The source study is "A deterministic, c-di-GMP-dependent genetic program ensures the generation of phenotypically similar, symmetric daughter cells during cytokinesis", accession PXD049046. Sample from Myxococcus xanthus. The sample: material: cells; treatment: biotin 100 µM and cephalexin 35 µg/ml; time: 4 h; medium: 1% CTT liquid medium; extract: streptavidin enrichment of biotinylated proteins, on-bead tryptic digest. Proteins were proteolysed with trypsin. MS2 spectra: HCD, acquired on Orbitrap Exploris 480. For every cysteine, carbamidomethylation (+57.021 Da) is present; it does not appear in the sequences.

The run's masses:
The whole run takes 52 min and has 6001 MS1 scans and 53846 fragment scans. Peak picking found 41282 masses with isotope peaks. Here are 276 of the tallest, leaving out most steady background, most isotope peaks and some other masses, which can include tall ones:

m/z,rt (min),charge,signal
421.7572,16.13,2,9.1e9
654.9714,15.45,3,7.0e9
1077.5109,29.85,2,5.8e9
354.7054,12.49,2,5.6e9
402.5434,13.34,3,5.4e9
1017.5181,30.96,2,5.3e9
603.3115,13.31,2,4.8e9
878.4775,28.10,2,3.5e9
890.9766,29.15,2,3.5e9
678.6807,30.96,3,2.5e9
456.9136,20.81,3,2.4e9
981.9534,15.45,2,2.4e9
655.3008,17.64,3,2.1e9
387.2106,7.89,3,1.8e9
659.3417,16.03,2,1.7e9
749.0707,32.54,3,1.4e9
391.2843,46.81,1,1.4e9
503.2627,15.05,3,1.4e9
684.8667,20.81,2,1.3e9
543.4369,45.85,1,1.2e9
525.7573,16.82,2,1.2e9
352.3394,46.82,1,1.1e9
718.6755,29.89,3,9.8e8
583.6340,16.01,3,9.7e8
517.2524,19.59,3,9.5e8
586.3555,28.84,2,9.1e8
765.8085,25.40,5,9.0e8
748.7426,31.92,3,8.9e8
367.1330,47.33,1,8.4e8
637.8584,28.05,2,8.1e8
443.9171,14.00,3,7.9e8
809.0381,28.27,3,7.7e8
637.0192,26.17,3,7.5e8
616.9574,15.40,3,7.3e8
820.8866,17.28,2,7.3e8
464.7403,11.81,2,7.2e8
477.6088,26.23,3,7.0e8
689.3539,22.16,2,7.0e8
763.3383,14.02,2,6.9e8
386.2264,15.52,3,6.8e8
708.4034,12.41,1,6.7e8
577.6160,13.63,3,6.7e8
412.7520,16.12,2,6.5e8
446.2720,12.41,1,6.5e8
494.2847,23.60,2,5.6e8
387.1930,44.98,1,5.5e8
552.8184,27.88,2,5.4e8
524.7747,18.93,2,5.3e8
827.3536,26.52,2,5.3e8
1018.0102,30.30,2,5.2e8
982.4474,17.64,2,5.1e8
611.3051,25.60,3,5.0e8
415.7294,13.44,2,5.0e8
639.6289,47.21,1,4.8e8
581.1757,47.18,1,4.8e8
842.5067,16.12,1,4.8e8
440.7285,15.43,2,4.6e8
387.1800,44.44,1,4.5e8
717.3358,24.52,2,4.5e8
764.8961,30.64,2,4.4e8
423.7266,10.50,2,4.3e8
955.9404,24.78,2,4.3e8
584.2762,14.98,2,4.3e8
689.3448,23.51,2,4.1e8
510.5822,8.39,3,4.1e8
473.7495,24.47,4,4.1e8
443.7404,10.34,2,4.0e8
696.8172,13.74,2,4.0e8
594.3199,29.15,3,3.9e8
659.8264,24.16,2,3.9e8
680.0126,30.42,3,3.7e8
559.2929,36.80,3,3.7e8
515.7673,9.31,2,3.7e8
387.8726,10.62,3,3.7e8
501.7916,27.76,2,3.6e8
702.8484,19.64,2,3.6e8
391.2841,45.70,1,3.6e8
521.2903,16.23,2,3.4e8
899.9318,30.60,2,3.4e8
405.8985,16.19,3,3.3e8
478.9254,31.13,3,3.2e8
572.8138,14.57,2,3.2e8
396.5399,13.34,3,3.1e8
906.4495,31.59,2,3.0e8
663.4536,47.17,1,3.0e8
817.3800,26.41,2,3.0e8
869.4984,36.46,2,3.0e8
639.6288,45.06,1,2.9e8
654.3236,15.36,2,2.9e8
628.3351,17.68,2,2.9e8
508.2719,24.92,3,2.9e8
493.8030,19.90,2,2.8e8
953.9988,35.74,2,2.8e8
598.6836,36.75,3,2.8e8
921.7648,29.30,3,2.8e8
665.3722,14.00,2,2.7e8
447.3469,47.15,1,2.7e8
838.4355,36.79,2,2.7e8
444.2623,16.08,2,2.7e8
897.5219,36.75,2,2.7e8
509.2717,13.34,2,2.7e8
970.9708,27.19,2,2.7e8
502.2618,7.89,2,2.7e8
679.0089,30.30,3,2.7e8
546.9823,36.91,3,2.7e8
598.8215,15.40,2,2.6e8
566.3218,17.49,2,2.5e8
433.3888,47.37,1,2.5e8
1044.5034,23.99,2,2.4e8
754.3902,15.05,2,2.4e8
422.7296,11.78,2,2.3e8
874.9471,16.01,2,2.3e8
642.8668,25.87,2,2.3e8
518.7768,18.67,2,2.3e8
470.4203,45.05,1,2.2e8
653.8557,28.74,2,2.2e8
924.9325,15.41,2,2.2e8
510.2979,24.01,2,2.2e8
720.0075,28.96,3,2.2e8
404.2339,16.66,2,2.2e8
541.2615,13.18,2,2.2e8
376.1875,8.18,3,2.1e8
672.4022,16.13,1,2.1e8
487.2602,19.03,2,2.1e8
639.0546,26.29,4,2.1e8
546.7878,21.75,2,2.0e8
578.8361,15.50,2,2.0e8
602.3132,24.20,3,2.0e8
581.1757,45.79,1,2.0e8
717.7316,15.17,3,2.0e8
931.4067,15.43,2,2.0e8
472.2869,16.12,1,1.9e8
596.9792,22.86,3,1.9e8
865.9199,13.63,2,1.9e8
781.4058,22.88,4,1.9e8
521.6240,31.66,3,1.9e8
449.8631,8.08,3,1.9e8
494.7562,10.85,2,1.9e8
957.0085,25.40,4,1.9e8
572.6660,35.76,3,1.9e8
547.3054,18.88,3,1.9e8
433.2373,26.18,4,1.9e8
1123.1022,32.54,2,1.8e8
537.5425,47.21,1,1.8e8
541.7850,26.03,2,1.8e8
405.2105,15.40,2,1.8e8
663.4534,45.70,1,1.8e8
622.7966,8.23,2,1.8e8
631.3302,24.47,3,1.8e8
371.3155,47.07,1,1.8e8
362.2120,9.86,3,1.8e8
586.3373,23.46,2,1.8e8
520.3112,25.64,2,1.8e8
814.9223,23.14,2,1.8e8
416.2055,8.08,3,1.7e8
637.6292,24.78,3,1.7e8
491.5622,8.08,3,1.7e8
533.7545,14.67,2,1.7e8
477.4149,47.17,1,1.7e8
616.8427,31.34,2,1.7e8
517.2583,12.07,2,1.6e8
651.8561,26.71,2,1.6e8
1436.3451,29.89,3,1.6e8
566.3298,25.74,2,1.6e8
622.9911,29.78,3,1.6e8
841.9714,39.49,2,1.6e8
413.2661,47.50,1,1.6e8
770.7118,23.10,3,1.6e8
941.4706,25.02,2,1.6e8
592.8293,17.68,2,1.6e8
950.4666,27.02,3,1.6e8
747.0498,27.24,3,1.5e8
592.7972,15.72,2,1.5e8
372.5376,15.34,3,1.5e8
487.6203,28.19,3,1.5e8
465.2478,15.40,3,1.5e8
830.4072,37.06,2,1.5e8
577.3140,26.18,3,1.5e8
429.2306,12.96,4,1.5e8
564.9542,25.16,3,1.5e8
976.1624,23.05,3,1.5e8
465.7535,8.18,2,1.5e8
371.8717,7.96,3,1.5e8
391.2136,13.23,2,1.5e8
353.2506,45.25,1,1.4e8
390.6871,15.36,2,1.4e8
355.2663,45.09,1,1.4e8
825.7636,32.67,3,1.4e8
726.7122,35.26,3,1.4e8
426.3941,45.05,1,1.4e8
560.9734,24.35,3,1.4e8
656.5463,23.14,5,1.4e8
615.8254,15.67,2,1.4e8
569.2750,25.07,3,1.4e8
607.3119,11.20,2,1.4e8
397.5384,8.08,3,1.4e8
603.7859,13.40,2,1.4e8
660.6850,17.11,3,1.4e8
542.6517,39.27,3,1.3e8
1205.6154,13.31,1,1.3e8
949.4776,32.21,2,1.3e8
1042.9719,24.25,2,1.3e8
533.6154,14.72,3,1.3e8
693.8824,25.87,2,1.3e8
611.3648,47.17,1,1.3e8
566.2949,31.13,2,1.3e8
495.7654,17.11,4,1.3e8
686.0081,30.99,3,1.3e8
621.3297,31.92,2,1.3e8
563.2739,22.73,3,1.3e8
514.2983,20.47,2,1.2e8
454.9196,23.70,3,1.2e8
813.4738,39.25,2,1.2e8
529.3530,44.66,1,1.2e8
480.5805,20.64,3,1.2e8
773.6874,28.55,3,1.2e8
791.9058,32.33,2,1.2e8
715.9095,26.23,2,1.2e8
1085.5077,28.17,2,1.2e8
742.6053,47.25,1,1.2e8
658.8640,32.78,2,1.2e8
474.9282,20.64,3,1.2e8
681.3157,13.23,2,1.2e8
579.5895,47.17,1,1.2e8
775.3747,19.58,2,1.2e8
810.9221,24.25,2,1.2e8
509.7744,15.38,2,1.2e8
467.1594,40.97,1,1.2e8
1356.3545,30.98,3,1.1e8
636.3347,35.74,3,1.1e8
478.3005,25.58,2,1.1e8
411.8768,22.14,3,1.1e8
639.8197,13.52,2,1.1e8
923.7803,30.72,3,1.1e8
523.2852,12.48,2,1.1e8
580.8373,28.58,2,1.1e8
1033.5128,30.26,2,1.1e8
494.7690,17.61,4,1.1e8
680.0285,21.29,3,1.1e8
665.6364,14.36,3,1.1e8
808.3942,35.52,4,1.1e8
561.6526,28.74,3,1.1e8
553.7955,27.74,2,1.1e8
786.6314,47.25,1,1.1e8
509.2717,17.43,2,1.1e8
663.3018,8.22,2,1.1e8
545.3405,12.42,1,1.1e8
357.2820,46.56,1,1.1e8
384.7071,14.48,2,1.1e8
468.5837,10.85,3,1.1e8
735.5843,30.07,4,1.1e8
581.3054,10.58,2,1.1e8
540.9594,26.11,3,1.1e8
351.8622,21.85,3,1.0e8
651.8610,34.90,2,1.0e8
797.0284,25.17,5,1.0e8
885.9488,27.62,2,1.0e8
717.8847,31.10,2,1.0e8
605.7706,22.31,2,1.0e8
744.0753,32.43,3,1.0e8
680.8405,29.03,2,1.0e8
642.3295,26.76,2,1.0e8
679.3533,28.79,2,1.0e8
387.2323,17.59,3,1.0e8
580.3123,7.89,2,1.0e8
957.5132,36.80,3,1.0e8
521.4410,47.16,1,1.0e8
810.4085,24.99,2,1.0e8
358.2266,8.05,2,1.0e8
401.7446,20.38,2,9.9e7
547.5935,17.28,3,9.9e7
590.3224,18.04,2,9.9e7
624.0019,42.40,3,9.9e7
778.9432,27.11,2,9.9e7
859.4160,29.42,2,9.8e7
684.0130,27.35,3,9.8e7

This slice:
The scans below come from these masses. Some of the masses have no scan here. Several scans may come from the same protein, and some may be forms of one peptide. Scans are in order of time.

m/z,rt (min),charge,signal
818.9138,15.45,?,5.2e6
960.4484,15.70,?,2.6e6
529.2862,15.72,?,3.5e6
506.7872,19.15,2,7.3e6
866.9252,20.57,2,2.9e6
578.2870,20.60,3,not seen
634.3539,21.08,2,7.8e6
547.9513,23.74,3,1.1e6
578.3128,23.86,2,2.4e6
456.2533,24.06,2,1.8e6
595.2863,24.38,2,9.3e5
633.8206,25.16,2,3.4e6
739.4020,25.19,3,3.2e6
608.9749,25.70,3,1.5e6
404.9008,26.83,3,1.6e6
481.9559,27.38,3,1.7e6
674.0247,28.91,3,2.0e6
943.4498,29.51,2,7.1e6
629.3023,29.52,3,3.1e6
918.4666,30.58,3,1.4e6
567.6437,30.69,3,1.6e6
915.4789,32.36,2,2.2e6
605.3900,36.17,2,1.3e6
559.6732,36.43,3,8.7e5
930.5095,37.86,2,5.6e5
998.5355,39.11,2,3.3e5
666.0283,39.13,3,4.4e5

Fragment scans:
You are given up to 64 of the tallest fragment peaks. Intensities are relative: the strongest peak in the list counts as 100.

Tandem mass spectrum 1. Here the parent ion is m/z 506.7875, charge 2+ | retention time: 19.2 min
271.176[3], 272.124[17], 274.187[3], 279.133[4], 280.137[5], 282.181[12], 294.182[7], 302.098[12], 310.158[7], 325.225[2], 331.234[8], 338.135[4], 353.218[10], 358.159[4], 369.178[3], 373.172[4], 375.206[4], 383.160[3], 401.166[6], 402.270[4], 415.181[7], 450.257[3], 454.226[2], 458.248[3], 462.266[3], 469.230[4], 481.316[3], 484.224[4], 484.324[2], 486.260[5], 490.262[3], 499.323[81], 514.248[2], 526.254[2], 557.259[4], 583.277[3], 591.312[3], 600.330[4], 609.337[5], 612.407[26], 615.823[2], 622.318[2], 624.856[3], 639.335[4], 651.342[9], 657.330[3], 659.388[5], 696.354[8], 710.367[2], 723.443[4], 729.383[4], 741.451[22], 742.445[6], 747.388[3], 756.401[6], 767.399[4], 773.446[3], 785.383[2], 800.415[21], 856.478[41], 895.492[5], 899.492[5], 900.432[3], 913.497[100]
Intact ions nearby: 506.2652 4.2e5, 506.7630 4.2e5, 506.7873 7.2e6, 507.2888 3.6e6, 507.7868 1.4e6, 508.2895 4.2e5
Peak annotations:
  331.234 y(3)
  402.270 y(4)
  499.323 y(5)
  612.407 y(6)
  741.451 y(7)
  856.478 y(8)
  913.497 y(9)
  272.124 b(3)
  401.166 b(4)
  514.248 b(5)
  723.443 y(7)-H2O
  895.492 y(9)-H2O
  373.172 a(4)
  282.181 int LPA
  302.098 int GDE
  353.218 int PALA
  358.159 int DEL
  415.181 int GDEL
Best match: VGDELPALAK, 0.99
Source protein: MaoC family dehydratase (HNV28_35530, A0A7Y4MVD2)

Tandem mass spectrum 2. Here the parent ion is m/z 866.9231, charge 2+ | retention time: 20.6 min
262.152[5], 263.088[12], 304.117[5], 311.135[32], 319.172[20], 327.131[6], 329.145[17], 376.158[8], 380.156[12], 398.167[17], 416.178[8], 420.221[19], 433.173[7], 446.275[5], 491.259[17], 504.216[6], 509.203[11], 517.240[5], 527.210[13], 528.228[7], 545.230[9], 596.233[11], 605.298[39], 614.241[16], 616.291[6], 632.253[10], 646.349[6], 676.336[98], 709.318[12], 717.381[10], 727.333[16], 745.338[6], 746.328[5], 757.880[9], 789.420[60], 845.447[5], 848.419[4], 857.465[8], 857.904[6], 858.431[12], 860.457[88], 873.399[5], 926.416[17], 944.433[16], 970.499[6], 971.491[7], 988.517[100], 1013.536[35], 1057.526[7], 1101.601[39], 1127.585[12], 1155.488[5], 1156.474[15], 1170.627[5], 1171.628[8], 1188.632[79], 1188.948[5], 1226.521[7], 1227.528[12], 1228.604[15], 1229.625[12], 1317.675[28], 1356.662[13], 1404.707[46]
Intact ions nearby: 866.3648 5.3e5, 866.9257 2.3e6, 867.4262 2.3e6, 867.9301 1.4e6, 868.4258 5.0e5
Peak annotations:
  262.152 y(2)
  319.172 y(3)
  420.221 y(4)
  491.259 y(5)
  605.298 y(6)
  676.336 y(7)
  789.420 y(8)
  860.457 y(9)
  988.517 y(10)
  1101.601 y(11)
  1188.632 y(12)
  1317.675 y(13)
  1404.707 y(14)
  329.145 b(3)
  416.178 b(4)
  632.253 b(6)
  745.338 b(7)
  873.399 b(8)
  944.433 b(9)
  1057.526 b(10)
  970.499 y(10)-H2O
  971.491 y(10)-NH3
  1170.627 y(12)-H2O
  757.880 y(15)-H2O(2+)
  311.135 b(3)-H2O
  398.167 b(4)-H2O
  527.210 b(5)-H2O
  614.241 b(6)-H2O
  727.333 b(7)-H2O
  926.416 b(9)-H2O
Best match: EAQSESLQAIANATGSR, 0.99
Source protein: DUF676 domain-containing protein (MXAN_2037, Q1DAQ6)

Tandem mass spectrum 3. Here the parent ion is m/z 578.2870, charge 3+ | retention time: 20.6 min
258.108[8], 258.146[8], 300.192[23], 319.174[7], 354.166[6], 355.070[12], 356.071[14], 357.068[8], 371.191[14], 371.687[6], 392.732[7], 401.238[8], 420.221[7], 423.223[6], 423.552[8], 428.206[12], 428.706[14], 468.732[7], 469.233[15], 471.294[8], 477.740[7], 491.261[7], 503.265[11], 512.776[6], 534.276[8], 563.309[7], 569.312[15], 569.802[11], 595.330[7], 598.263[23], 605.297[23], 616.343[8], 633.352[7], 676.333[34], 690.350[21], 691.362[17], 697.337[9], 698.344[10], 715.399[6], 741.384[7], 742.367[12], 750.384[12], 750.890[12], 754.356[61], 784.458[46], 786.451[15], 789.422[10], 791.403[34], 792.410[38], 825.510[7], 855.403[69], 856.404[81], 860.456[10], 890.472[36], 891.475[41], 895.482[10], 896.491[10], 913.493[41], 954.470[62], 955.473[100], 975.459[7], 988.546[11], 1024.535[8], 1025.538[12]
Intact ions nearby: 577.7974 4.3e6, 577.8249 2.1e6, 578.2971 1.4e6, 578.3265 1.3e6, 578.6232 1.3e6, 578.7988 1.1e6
Same neutral mass as scan 2, at another charge and at about the same time. The peaks in common include that scan's y(3), y(4), y(5), y(6), y(7), y(8) and y(9).
Peak annotations:
  319.174 y(3)
  420.221 y(4)
  491.261 y(5)
  605.297 y(6)
  676.333 y(7)
  789.422 y(8)
  860.456 y(9)
Best match: EAQSESLQAIANATGSR, 0.90
Source protein: DUF676 domain-containing protein (MXAN_2037, Q1DAQ6)
Probably mixed in: TVVTGVEM[Oxidation]FR, charge 2, m/z 577.80; its peaks: b(3) 300.192, b(4) 401.238, y(4) 598.263, y(5) 697.337, y(6) 754.356, y(7) 855.403, y(8) 954.470

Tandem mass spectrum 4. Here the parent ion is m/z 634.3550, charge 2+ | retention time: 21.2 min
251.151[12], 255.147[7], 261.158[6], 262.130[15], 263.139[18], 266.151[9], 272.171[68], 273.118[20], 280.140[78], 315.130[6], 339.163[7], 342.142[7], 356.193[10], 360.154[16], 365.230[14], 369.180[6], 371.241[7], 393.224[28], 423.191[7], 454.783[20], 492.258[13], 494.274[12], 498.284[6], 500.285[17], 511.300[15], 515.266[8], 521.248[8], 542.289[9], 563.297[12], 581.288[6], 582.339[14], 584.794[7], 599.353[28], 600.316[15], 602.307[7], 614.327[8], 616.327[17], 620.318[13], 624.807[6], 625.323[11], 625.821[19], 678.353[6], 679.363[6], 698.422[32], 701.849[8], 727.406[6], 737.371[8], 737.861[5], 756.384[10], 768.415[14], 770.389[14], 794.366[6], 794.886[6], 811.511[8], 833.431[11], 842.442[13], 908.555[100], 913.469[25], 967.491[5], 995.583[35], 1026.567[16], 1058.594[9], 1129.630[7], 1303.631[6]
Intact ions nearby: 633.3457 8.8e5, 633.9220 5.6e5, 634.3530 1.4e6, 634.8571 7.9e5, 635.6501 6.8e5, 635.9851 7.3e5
Peak annotations:
  272.171 y(2)
  371.241 y(3)
  500.285 y(4)
  599.353 y(5)
  698.422 y(6)
  811.511 y(7)
  908.555 y(8)
  454.783 y(8)(2+)
  995.583 y(9)
  273.118 b(3)
  360.154 b(4)
  768.415 b(8)
  255.147 y(2)-NH3
  342.142 b(4)-H2O
Best match: SGQSPIVVEVPR, 0.99
Source protein: MaoC family dehydratase (HNV28_35530, A0A7Y4MVD2)
Probably mixed in: NQIADLVGADPR, charge 2, m/z 634.83; its peaks: b(3) 356.193, y(6) 614.327, y(7) 727.406, y(8) 842.442, y(10) 1026.567

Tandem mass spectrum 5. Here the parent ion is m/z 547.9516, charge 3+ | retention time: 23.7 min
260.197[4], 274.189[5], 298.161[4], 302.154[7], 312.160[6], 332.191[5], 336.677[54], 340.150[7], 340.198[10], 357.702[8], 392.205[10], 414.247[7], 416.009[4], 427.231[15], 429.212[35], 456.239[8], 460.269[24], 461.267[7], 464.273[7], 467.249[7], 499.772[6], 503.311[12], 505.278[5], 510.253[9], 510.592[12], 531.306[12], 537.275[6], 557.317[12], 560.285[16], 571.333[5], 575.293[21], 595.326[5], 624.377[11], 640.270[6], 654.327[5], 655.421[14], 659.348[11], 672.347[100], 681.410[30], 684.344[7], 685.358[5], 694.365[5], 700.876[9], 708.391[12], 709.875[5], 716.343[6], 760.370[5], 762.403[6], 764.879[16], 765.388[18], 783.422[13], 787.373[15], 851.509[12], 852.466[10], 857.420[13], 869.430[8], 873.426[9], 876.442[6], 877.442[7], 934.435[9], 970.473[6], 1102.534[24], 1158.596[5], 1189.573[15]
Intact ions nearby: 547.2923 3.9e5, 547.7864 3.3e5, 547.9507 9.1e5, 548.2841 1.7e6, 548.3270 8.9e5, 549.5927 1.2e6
Peak annotations:
  274.189 y(2)
  460.269 y(3)
  575.293 y(4)
  672.347 y(5)
  336.677 y(5)(2+)
  787.373 y(6)
  934.435 y(7)
  1102.534 y(9)
  1189.573 y(10)
  716.343 y(12)(2+)
  764.879 y(13)(2+)
  510.253 y(13)(3+)
  708.391 b(7)
  654.327 y(5)-H2O
  340.198 int PNK
  427.231 int PNKS
  510.592 y(13)(3+) 13C
  765.388 y(13)(2+) 13C
Best match: IPNKSPAFDPDWVR, 0.99
Source protein: Peptidase, M20 (Glutamate carboxypeptidase) family (MXAN_0543, Q1DEW1)

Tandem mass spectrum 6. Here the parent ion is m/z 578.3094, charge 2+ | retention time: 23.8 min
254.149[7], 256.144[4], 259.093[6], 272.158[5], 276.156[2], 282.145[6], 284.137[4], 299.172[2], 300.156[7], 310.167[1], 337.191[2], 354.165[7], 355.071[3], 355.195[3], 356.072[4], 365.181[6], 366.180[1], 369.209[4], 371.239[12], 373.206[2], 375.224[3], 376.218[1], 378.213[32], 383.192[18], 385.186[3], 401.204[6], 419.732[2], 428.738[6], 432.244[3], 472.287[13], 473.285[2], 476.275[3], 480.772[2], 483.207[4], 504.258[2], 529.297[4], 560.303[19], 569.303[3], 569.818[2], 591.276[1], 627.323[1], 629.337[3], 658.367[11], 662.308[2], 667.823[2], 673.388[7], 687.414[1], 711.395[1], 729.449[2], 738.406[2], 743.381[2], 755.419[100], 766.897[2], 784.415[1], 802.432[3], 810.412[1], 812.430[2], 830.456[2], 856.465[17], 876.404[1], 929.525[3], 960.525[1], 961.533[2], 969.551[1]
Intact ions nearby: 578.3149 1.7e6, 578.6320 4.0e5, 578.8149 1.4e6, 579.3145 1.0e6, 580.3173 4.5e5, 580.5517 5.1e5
Peak annotations:
  371.239 y(3)
  472.287 y(4)
  658.367 y(5)
  755.419 y(6)
  378.213 y(6)(2+)
  856.465 y(7)
  428.738 y(7)(2+)
  969.551 y(8)
  300.156 b(3)
  401.204 b(4)
  369.209 y(6)-H2O(2+)
  419.732 y(7)-H2O(2+)
  476.275 y(8)-H2O(2+)
  282.145 b(3)-H2O
  383.192 b(4)-H2O
  272.158 a(3)
  373.206 a(4)
  569.303 prec-H2O(2+)
  256.144 int PW-CO
  284.137 int PW
  385.186 int TPW
Best match: EGLTPWTPVR, 0.99
Source protein: Peptidase, M20 (Glutamate carboxypeptidase) family (MXAN_0543, Q1DEW1)

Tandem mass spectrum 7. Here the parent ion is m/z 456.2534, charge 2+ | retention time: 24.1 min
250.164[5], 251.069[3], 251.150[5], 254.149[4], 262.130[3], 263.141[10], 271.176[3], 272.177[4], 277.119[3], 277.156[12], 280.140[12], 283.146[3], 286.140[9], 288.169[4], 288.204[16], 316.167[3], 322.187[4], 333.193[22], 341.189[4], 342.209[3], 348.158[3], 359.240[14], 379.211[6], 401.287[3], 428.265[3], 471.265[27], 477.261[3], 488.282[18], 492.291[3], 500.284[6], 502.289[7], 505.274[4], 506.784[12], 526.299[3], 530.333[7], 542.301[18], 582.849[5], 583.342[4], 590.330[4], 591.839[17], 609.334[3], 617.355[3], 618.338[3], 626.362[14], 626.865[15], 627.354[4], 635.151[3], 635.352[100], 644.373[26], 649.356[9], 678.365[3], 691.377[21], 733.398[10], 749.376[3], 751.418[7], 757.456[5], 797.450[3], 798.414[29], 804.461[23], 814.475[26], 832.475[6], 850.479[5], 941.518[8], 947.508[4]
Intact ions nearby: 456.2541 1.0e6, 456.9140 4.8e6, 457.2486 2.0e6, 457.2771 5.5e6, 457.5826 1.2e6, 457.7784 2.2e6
Peak annotations:
  288.204 y(2)
  359.240 y(3)
  488.282 y(4)
  635.352 y(5)
  798.414 y(6)
  277.156 b(2)
  271.176 y(2)-NH3
  348.158 int FEA
Best match: LYFEAIR, 0.98
Source protein: MaoC family dehydratase (HNV28_35530, A0A7Y4MVD2)
Probably mixed in: ADVAAHITGTVWK, charge 3, m/z 456.91; its peaks: b(3) 286.140, y(2) 333.193, y(5) 590.330, y(6) 691.377, y(7) 804.461, y(8) 941.518

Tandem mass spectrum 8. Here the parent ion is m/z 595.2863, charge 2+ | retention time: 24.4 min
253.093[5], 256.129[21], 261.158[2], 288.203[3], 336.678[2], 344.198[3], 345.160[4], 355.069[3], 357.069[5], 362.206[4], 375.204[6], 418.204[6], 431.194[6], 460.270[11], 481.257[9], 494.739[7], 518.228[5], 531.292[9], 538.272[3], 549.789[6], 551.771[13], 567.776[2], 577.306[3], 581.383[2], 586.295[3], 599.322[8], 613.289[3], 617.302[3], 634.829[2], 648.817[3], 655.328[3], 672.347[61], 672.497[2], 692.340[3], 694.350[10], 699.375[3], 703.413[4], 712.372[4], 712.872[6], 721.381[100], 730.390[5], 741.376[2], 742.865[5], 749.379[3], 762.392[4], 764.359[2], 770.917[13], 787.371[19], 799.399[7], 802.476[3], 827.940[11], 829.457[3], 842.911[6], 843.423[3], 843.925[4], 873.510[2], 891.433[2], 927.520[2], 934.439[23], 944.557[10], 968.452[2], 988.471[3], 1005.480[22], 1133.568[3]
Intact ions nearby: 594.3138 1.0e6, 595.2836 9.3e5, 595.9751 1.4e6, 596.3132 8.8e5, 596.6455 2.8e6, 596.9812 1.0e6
Against scan 5, the neutral mass is about 452.27 Da lighter. Recurring here: that scan's y(3), y(5), y(5)(2+), y(6) and y(7).
Peak annotations:
  460.270 y(3)
  672.347 y(5)
  336.678 y(5)(2+)
  787.371 y(6)
  934.439 y(7)
  1005.480 y(8)
  551.771 y(9)(2+)
  256.129 b(3)
  518.228 b(5)
  655.328 y(5)-NH3
  494.739 y(8)-NH3(2+)
  431.194 int PAFD
Best match: SPAFDPDWVR, 0.99
Source protein: Peptidase, M20 (Glutamate carboxypeptidase) family (MXAN_0543, Q1DEW1)

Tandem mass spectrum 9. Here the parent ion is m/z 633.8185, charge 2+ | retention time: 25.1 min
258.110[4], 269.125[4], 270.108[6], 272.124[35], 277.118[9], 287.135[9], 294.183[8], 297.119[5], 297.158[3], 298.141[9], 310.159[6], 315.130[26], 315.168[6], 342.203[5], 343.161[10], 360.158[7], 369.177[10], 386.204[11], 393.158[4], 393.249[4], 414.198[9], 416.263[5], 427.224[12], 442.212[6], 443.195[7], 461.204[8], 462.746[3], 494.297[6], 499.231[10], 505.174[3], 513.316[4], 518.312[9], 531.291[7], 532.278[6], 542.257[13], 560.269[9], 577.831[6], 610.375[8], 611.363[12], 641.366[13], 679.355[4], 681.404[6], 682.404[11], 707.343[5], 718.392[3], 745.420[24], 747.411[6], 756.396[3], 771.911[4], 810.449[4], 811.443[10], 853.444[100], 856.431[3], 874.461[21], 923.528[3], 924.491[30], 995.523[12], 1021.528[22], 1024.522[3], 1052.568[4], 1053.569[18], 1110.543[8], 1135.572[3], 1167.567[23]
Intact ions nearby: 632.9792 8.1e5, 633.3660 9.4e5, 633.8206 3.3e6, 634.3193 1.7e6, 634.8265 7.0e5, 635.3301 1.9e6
Peak annotations:
  294.183 y(2)
  393.249 y(3)
  494.297 y(4)
  641.366 y(5)
  756.396 y(6)
  853.444 y(7)
  427.224 y(7)(2+)
  924.491 y(8)
  462.746 y(8)(2+)
  995.523 y(9)
  1110.543 y(10)
  1167.567 y(11)
  272.124 b(3)
  343.161 b(4)
  414.198 b(5)
  315.168 a(4)
  386.204 a(5)
  258.110 int DAA
  315.130 int GDAA
  360.158 int PDF
  461.204 int PDFT
  560.269 int PDFTV
  707.343 int PDFTVF
Best match: VGDAAPDFTVFK, 0.90
Source protein: Lipid hydroperoxide peroxidase (BHS09_32640, A0AAE6KVB8)
Probably mixed in: MNFELTDIQR, charge 2, m/z 633.81; its peaks: b(3) 393.158, y(3) 416.263, y(4) 531.291, y(6) 745.420, y(7) 874.461, y(8) 1021.528, y(9) 1135.572

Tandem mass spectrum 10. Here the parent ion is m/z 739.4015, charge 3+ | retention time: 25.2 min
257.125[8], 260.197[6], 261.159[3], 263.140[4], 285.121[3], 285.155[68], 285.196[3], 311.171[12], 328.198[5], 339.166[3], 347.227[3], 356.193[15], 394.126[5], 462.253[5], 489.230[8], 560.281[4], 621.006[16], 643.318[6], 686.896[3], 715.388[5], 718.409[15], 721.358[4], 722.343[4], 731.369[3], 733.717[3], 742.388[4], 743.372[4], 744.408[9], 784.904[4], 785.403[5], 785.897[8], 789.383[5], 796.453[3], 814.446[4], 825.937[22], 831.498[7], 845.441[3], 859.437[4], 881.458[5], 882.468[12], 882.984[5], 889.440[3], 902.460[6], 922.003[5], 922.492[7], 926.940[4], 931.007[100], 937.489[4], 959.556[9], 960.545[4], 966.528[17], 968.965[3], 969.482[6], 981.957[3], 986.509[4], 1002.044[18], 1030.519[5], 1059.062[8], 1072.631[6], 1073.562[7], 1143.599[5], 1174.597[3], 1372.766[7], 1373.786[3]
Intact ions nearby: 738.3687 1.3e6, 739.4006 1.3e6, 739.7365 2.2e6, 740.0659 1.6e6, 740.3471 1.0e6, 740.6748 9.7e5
Peak annotations:
  260.197 y(2)
  718.409 y(7)
  831.498 y(8)
  959.556 y(9)
  1072.631 y(10)
  1372.766 y(13)
  686.896 y(13)(2+)
  744.408 y(14)(2+)
  825.937 y(15)(2+)
  882.468 y(16)(2+)
  931.007 y(17)(2+)
  966.528 y(18)(2+)
  1002.044 y(19)(2+)
  1059.062 y(20)(2+)
  285.155 b(3)
  356.193 b(4)
  922.003 y(17)-H2O(2+)
  922.492 y(17)-NH3(2+)
  339.166 b(4)-NH3
  328.198 a(4)
  733.717 prec-NH3(3+)
  257.125 int NAA
  489.230 int PLYD
Best match: VNAAPLYDGDKIQIGSNTVLK, 0.99
Source protein: diguanylate cyclase (BHS09_26045, A0A4Y6CE06)

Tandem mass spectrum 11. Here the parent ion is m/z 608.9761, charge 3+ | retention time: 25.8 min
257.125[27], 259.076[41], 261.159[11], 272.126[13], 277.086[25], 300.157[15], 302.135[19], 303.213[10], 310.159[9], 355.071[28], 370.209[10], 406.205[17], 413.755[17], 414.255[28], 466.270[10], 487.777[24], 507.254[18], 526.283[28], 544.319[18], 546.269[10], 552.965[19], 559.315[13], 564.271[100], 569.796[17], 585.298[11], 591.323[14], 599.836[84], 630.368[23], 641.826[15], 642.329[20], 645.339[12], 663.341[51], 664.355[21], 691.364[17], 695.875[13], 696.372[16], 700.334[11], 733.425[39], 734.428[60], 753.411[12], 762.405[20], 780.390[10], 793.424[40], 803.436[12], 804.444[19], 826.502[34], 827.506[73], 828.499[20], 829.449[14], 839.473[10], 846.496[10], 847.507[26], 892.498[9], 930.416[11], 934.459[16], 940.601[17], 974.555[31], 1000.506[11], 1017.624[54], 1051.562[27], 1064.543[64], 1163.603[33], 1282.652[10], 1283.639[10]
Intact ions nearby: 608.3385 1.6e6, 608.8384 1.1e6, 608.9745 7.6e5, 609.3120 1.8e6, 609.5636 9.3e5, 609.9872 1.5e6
Peak annotations:
  303.213 y(2)
  839.473 y(6)
  1051.562 y(8)
  526.283 y(8)(2+)
  569.796 y(9)(2+)
  1282.652 y(11)
  641.826 y(11)(2+)
  691.364 y(12)(2+)
  762.405 y(14)(2+)
  302.135 b(3)
  642.329 y(11)(2+) 13C
Best match: SDVAAVGSSPDFEFLKR, 0.90
Source protein: Response regulator/GGDEF domain protein (MXAN_5340, Q1D1I3)
Probably mixed in: AQGLIPAVVYGK, charge 2, m/z 608.36; its peaks: b(3) 257.125, b(4) 370.209, y(4) 466.270, y(7) 733.425

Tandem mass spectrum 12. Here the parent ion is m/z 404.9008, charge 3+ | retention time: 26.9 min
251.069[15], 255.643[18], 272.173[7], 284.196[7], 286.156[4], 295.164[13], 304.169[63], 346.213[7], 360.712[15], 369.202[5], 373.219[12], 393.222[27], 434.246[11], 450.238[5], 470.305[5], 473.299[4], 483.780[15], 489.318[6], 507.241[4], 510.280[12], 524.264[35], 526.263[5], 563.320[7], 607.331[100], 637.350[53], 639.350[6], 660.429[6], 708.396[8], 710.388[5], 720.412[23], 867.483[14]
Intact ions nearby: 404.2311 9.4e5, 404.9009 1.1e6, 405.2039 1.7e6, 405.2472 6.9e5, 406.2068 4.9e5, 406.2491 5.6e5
Peak annotations:
  272.173 y(2)
  373.219 y(3)
  510.280 y(4)
  255.643 y(4)(2+)
  607.331 y(5)
  304.169 y(5)(2+)
  720.412 y(6)
  360.712 y(6)(2+)
  867.483 y(7)
  434.246 y(7)(2+)
  483.780 y(8)(2+)
  346.213 b(3)
  295.164 y(5)-H2O(2+)
Best match: FVVFLPHTPR, 0.99
Source protein: Response regulator/GGDEF domain protein (MXAN_5340, Q1D1I3)
Probably mixed in: GILMAFR, charge 2, m/z 404.23; its peaks: b(3) 284.196, y(3) 393.222, y(4) 524.264, y(5) 637.350

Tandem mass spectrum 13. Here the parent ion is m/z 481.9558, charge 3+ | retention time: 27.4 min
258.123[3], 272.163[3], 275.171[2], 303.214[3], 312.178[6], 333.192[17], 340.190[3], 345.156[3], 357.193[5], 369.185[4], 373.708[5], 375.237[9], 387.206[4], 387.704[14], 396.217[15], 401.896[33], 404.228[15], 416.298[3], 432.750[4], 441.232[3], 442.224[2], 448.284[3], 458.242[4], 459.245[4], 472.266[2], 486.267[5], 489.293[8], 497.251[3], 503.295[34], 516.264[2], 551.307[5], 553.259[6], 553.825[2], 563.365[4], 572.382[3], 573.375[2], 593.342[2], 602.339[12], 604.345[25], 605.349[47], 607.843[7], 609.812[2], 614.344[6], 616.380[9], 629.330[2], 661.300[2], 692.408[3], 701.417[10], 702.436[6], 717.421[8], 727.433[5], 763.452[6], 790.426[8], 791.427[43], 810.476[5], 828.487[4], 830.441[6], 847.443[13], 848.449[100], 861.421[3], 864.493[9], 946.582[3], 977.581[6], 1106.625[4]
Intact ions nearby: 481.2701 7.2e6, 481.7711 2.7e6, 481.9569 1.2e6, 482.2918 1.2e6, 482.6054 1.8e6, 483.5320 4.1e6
Peak annotations:
  375.237 y(3)
  503.295 y(4)
  616.380 y(5)
  717.421 y(6)
  551.307 y(10)(2+)
  614.344 b(6)
  727.433 b(7)
  828.487 b(8)
  486.267 y(4)-NH3
  810.476 b(8)-H2O
Best match: KLTVDGLTLQSLR, 0.90
Source protein: Uncharacterized protein (MXAN_5571, Q1D0W3)

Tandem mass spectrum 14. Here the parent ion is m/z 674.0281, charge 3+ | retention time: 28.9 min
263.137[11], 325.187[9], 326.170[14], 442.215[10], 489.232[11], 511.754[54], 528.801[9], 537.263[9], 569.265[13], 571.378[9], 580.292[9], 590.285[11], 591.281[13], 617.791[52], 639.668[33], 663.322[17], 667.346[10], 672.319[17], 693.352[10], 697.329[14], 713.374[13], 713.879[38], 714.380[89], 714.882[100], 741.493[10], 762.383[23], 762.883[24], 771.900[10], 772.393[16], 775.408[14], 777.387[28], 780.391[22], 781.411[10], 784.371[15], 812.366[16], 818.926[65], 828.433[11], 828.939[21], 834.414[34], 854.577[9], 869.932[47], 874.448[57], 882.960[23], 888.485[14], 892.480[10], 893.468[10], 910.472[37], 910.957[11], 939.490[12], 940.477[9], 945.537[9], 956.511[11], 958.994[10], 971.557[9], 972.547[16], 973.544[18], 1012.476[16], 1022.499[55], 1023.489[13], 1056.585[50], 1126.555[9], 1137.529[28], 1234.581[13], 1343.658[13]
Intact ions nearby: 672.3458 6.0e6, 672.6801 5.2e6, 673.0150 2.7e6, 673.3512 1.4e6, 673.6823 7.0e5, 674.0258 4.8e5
Peak annotations:
  775.408 y(7)
  888.485 y(8)
  1056.585 y(10)
  528.801 y(10)(2+)
  762.383 y(14)(2+)
  818.926 y(15)(2+)
  882.960 y(16)(2+)
  939.490 y(17)(2+)
  874.448 y(16)-NH3(2+)
  762.883 y(14)(2+) 13C
Best match: AAIQLNDTHPAIGVAELMR, 0.90
Source protein: Alpha-1,4 glucan phosphorylase (glgP, Q1D055)
Probably mixed in: IPDPIDYVEMR, charge 2, m/z 674.34; its peaks: b(3) 326.170, y(5) 697.329, y(8) 1022.499, y(9) 1137.529, y(10) 1234.581

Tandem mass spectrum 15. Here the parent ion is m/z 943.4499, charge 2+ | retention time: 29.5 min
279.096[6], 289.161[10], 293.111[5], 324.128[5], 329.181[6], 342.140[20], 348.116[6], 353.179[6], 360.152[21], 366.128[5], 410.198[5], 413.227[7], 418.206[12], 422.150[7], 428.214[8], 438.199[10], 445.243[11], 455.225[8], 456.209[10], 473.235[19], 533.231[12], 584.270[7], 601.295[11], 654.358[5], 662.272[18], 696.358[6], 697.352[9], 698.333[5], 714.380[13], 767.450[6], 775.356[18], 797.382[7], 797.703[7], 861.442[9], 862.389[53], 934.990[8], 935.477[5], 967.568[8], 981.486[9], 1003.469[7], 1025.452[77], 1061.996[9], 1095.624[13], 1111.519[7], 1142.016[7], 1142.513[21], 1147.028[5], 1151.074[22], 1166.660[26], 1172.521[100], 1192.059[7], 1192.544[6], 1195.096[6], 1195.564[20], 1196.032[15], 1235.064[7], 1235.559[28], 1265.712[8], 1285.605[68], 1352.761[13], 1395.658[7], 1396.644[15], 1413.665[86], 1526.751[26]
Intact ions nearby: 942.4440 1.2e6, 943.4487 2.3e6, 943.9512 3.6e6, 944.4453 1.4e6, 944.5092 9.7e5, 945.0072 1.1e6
Peak annotations:
  289.161 y(2)
  418.206 y(3)
  533.231 y(4)
  662.272 y(5)
  775.356 y(6)
  862.389 y(7)
  1025.452 y(8)
  1172.521 y(9)
  1285.605 y(10)
  1413.665 y(11)
  1526.751 y(12)
  360.152 b(4)
  473.235 b(5)
  601.295 b(6)
  714.380 b(7)
  861.442 b(8)
  1395.658 y(11)-H2O
  1396.644 y(11)-NH3
  698.333 y(11)-H2O(2+)
  342.140 b(4)-H2O
  455.225 b(5)-H2O
  456.209 b(5)-NH3
  584.270 b(6)-NH3
  697.352 b(7)-NH3
  445.243 a(5)
  329.181 int SQI
Best match: GSSQIQLFYSLEDENR, 0.99
Source protein: MaoC family dehydratase (HNV28_35530, A0A7Y4MVD2)
Probably mixed in: EYELSVAQTVLQIHTR, charge 2, m/z 944.00; its peaks: b(2) 293.111, y(3) 413.227, y(6) 767.450, y(8) 967.568, y(9) 1095.624, y(10) 1166.660, y(12) 1352.761

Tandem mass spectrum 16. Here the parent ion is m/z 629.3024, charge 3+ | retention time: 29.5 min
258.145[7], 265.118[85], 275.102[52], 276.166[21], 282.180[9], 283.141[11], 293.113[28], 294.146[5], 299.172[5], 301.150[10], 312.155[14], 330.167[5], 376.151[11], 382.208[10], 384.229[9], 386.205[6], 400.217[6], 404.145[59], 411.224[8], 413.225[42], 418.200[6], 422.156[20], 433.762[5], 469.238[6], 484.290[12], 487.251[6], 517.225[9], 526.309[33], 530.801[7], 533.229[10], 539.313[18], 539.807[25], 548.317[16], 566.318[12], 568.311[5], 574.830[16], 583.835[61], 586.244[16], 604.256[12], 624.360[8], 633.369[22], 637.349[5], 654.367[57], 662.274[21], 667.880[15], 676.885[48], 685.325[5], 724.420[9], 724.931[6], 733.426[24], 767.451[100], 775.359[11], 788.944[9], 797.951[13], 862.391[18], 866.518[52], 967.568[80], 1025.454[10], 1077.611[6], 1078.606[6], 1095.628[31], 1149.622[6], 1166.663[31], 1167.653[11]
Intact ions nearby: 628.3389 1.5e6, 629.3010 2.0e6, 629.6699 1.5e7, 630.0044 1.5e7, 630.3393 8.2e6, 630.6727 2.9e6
The same neutral mass as scan 15, at another charge and at about the same time. Shared peaks include that scan's y(3), y(4), y(5), y(6), y(7) and y(8).
Peak annotations:
  418.200 y(3)
  533.229 y(4)
  662.274 y(5)
  775.359 y(6)
  862.391 y(7)
  1025.454 y(8)
Best match: GSSQIQLFYSLEDENR, 0.90
Source protein: MaoC family dehydratase (HNV28_35530, A0A7Y4MVD2)
Probably mixed in: EYELSVAQTVLQIHTR, charge 3, m/z 629.67; its peaks: y(2) 276.166, b(2) 293.113, y(3) 413.225, b(3) 422.156, y(4) 526.309, y(5) 654.367, y(6) 767.451, y(7) 866.518, y(8) 967.568, y(9) 1095.628, y(10) 1166.663

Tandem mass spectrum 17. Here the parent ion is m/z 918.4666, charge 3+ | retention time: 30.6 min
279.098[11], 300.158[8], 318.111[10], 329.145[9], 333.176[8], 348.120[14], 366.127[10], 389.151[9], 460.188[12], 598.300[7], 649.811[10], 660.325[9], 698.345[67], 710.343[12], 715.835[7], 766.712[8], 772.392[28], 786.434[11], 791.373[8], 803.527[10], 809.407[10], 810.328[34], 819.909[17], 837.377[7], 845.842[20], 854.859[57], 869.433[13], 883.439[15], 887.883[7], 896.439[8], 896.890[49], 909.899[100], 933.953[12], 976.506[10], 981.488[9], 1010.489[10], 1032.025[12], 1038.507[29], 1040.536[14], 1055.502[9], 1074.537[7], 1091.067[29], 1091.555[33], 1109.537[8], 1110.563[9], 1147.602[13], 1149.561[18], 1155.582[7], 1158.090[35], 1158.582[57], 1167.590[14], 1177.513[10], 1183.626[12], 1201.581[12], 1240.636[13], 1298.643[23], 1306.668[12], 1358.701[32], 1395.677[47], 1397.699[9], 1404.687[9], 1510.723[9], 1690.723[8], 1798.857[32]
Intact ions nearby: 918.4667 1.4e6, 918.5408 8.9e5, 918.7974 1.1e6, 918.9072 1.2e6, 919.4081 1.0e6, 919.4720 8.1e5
Peak annotations:
  333.176 y(3)
  710.343 y(6)
  809.407 y(7)
  981.488 y(9)
  1038.507 y(10)
  1201.581 y(11)
  1298.643 y(12)
  649.811 y(12)(2+)
  1395.677 y(13)
  698.345 y(13)(2+)
  1510.723 y(14)
  819.909 y(15)(2+)
  869.433 y(16)(2+)
  976.506 y(18)(2+)
  1040.536 y(19)(2+)
  1091.067 y(20)(2+)
  1147.602 y(21)(2+)
  1240.636 y(23)(2+)
  389.151 b(4)
  460.188 b(5)
  1358.701 b(13)
  1032.025 y(19)-NH3(2+)
  300.158 int DAL
  318.111 int AMD
Best match: AAMDALTQTLVKDPPYGATVTFEGEK, 0.90
Source protein: Peptidase, M20 (Glutamate carboxypeptidase) family (MXAN_0543, Q1DEW1)

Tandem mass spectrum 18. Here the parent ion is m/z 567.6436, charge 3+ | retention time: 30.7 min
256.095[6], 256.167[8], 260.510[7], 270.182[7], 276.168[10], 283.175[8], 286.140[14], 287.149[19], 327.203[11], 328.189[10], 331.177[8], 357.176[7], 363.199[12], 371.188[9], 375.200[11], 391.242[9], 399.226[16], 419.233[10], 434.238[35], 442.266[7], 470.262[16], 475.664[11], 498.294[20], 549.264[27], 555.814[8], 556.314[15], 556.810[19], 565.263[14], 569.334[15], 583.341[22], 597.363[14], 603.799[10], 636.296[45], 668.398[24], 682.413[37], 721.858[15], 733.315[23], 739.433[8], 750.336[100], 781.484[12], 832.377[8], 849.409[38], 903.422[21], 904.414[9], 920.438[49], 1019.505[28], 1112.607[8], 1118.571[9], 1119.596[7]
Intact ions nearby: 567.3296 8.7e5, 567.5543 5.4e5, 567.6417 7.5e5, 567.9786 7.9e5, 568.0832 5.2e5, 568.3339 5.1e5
Peak annotations:
  276.168 y(2)
  363.199 y(3)
  434.238 y(4)
  549.264 y(5)
  636.296 y(6)
  750.336 y(7)
  849.409 y(8)
  920.438 y(9)
  1019.505 y(10)
  1118.571 y(11)
  256.167 b(3)
  371.188 b(4)
  470.262 b(5)
  583.341 b(6)
  682.413 b(7)
  781.484 b(8)
  733.315 y(7)-NH3
  832.377 y(8)-NH3
  903.422 y(9)-NH3
  442.266 a(5)
  270.182 int VVA
  286.140 int ADV
  328.189 int DVL
  399.226 int LADV
Best match: ALADVLVVAVNSDASTR, 0.99
Source protein: ADP-heptose synthase (BHS09_23320, A0AAE6G2E2)

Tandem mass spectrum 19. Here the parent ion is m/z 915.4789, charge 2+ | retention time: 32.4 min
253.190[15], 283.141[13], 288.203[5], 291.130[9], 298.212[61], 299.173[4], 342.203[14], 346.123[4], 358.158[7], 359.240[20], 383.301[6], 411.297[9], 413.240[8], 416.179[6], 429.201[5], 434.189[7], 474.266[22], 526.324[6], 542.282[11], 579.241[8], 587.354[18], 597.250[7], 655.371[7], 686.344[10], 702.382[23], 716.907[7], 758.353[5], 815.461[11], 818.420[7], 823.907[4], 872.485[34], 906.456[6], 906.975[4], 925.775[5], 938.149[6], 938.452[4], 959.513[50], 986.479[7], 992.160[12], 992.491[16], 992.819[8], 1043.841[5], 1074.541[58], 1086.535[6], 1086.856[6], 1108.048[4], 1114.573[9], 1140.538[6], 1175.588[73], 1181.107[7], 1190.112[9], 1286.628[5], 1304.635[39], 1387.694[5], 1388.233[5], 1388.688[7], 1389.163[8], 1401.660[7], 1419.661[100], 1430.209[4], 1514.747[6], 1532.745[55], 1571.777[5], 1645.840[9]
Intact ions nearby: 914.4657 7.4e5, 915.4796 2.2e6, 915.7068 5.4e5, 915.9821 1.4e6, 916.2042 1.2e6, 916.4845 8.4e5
Peak annotations:
  288.203 y(2)
  359.240 y(3)
  474.266 y(4)
  587.354 y(5)
  702.382 y(6)
  815.461 y(7)
  872.485 y(8)
  959.513 y(9)
  1074.541 y(10)
  1175.588 y(11)
  1304.635 y(12)
  1419.661 y(13)
  1532.745 y(14)
  1645.840 y(15)
  298.212 b(3)
  411.297 b(4)
  526.324 b(5)
  655.371 b(6)
  1286.628 y(12)-H2O
  1401.660 y(13)-H2O
  1514.747 y(14)-H2O
  383.301 a(4)
  906.975 prec-NH3(2+)
  342.203 int ILD
  346.123 int DET
  413.240 int AILD
Best match: LAILDETDSGLDIDALR, 0.99
Source protein: Fe-S cluster assembly ATPase SufC (sufC, A0A7Y4IIG3)

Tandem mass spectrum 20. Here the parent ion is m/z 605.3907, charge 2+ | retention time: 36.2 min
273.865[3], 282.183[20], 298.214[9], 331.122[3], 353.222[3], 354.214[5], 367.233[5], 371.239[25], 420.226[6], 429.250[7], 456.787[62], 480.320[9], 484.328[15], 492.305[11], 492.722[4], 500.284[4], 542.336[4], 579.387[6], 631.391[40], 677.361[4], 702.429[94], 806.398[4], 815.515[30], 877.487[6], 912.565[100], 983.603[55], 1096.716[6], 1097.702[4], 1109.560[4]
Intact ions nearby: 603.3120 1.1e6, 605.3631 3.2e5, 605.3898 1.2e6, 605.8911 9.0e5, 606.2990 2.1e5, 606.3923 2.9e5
Peak annotations:
  371.239 y(3)
  484.328 y(4)
  631.391 y(5)
  702.429 y(6)
  815.515 y(7)
  912.565 y(8)
  456.787 y(8)(2+)
  983.603 y(9)
  492.305 y(9)(2+)
  298.214 b(3)
  579.387 b(6)
  354.214 y(3)-NH3
  282.183 int LAP
  429.250 int PIAF
  542.336 int PIAFI
Best match: ILAPIAFIPVR, 0.99
Source protein: DNA helicase (BHS09_02640, A0AAE6FVC8)

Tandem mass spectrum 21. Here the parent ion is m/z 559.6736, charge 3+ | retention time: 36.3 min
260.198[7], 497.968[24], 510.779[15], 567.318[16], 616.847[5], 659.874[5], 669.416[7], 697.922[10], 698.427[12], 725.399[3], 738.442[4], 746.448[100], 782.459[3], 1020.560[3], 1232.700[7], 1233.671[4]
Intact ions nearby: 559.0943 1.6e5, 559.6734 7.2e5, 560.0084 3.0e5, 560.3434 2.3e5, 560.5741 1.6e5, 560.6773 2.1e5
Peak annotations:
  260.198 y(2)
  669.416 y(11)(2+)
  697.922 y(12)(2+)
  746.448 y(13)(2+)
  497.968 y(13)(3+)
  659.874 b(12)(2+)
  698.427 y(12)(2+) 13C
Best match: GKPGPLREELQLVLK, 0.90
Source protein: Type II secretion system F family protein (HNV28_01595, A0A7Y4HEC8)

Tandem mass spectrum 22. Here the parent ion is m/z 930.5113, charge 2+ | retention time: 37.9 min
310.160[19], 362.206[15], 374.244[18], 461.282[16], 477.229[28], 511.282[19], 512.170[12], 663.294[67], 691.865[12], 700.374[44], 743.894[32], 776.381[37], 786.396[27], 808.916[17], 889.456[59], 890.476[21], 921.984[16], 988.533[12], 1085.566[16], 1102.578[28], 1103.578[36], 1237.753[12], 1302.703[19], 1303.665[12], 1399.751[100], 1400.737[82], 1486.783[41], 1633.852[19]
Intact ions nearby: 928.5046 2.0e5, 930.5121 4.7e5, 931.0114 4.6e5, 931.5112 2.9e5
Peak annotations:
  362.206 y(4)
  477.229 y(5)
  663.294 y(7)
  776.381 y(8)
  889.456 y(9)
  988.533 y(10)
  1102.578 y(11)
  1302.703 y(13)
  1399.751 y(14)
  700.374 y(14)(2+)
  1486.783 y(15)
  743.894 y(15)(2+)
  1633.852 y(16)
  374.244 b(3)
  461.282 b(4)
  1085.566 y(11)-NH3
  691.865 y(14)-NH3(2+)
  808.916 y(16)-NH3(2+)
  921.984 prec-NH3(2+)
  1103.578 y(11) 13C
Best match: LLFSPSLNVLLGEN[Deamidated]GTGK, 0.98
Source protein: ATPase AAA-type core domain-containing protein (BHS09_36270, A0AAE6G7G6)

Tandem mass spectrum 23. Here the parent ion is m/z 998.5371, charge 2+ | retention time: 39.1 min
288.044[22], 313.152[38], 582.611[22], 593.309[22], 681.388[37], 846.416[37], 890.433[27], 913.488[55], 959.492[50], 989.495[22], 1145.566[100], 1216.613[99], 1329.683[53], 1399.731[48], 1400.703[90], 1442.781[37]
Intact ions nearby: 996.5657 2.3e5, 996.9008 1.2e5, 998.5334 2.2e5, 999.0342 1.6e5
Peak annotations:
  846.416 y(7)
  959.492 y(8)
  1145.566 y(9)
  1216.613 y(10)
  1329.683 y(11)
  1442.781 y(12)
  913.488 y(16)(2+)
  313.152 int PNT
Best match: VAPNTALLAWLEQQTGQR, 0.90
Source protein: DNA helicase (BHS09_02640, A0AAE6FVC8)

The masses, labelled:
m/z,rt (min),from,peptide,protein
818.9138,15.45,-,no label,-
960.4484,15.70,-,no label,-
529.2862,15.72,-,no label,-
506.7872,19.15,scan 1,VGDELPALAK,MaoC family dehydratase (A0A7Y4MVD2)
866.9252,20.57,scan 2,EAQSESLQAIANATGSR,DUF676 domain-containing protein (Q1DAQ6)
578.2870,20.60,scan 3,EAQSESLQAIANATGSR,DUF676 domain-containing protein (Q1DAQ6)
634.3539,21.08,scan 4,SGQSPIVVEVPR,MaoC family dehydratase (A0A7Y4MVD2)
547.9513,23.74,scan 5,IPNKSPAFDPDWVR,"Peptidase, M20 (Glutamate carboxypeptidase) family (Q1DEW1)"
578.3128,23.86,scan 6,EGLTPWTPVR,"Peptidase, M20 (Glutamate carboxypeptidase) family (Q1DEW1)"
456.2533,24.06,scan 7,LYFEAIR,MaoC family dehydratase (A0A7Y4MVD2)
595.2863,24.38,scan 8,SPAFDPDWVR,"Peptidase, M20 (Glutamate carboxypeptidase) family (Q1DEW1)"
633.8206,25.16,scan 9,VGDAAPDFTVFK,Lipid hydroperoxide peroxidase (A0AAE6KVB8)
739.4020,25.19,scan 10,VNAAPLYDGDKIQIGSNTVLK,diguanylate cyclase (A0A4Y6CE06)
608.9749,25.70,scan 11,SDVAAVGSSPDFEFLKR,Response regulator/GGDEF domain protein (Q1D1I3)
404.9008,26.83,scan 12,FVVFLPHTPR,Response regulator/GGDEF domain protein (Q1D1I3)
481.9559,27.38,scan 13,KLTVDGLTLQSLR,Uncharacterized protein (Q1D0W3)
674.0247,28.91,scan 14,AAIQLNDTHPAIGVAELMR,glgP
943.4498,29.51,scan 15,GSSQIQLFYSLEDENR,MaoC family dehydratase (A0A7Y4MVD2)
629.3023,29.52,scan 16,GSSQIQLFYSLEDENR,MaoC family dehydratase (A0A7Y4MVD2)
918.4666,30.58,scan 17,AAMDALTQTLVKDPPYGATVTFEGEK,"Peptidase, M20 (Glutamate carboxypeptidase) family (Q1DEW1)"
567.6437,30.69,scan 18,ALADVLVVAVNSDASTR,ADP-heptose synthase (A0AAE6G2E2)
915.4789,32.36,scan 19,LAILDETDSGLDIDALR,sufC
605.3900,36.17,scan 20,ILAPIAFIPVR,DNA helicase (A0AAE6FVC8)
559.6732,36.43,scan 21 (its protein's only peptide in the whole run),GKPGPLREELQLVLK,Type II secretion system F family protein (A0A7Y4HEC8) (rests on one peptide)
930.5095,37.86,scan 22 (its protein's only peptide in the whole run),LLFSPSLNVLLGEN[Deamidated]GTGK,ATPase AAA-type core domain-containing protein (A0AAE6G7G6) (rests on one peptide)
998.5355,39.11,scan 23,VAPNTALLAWLEQQTGQR,DNA helicase (A0AAE6FVC8)
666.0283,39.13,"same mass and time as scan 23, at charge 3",VAPNTALLAWLEQQTGQR,DNA helicase (A0AAE6FVC8)

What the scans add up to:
- Scans 1, 4, 7, 15 and 16: 4 peptides of MaoC family dehydratase (HNV28_35530, A0A7Y4MVD2). These scans cover residues 6-22, 134-149 and 152-163 of its 222 residues.
- Scans 5, 6, 8 and 17: 4 peptides of Peptidase, M20 (Glutamate carboxypeptidase) family (MXAN_0543, Q1DEW1). These scans cover residues 78-91, 165-174 and 406-431 of its 526 residues.
- Scans 11 and 12: 2 peptides of Response regulator/GGDEF domain protein (MXAN_5340, Q1D1I3). These scans cover residues 372-388 and 455-464 of its 546 residues.
- Scans 20 and 23: 2 peptides of DNA helicase (BHS09_02640, A0AAE6FVC8). These scans cover residues 213-223 and 246-263 of its 1528 residues.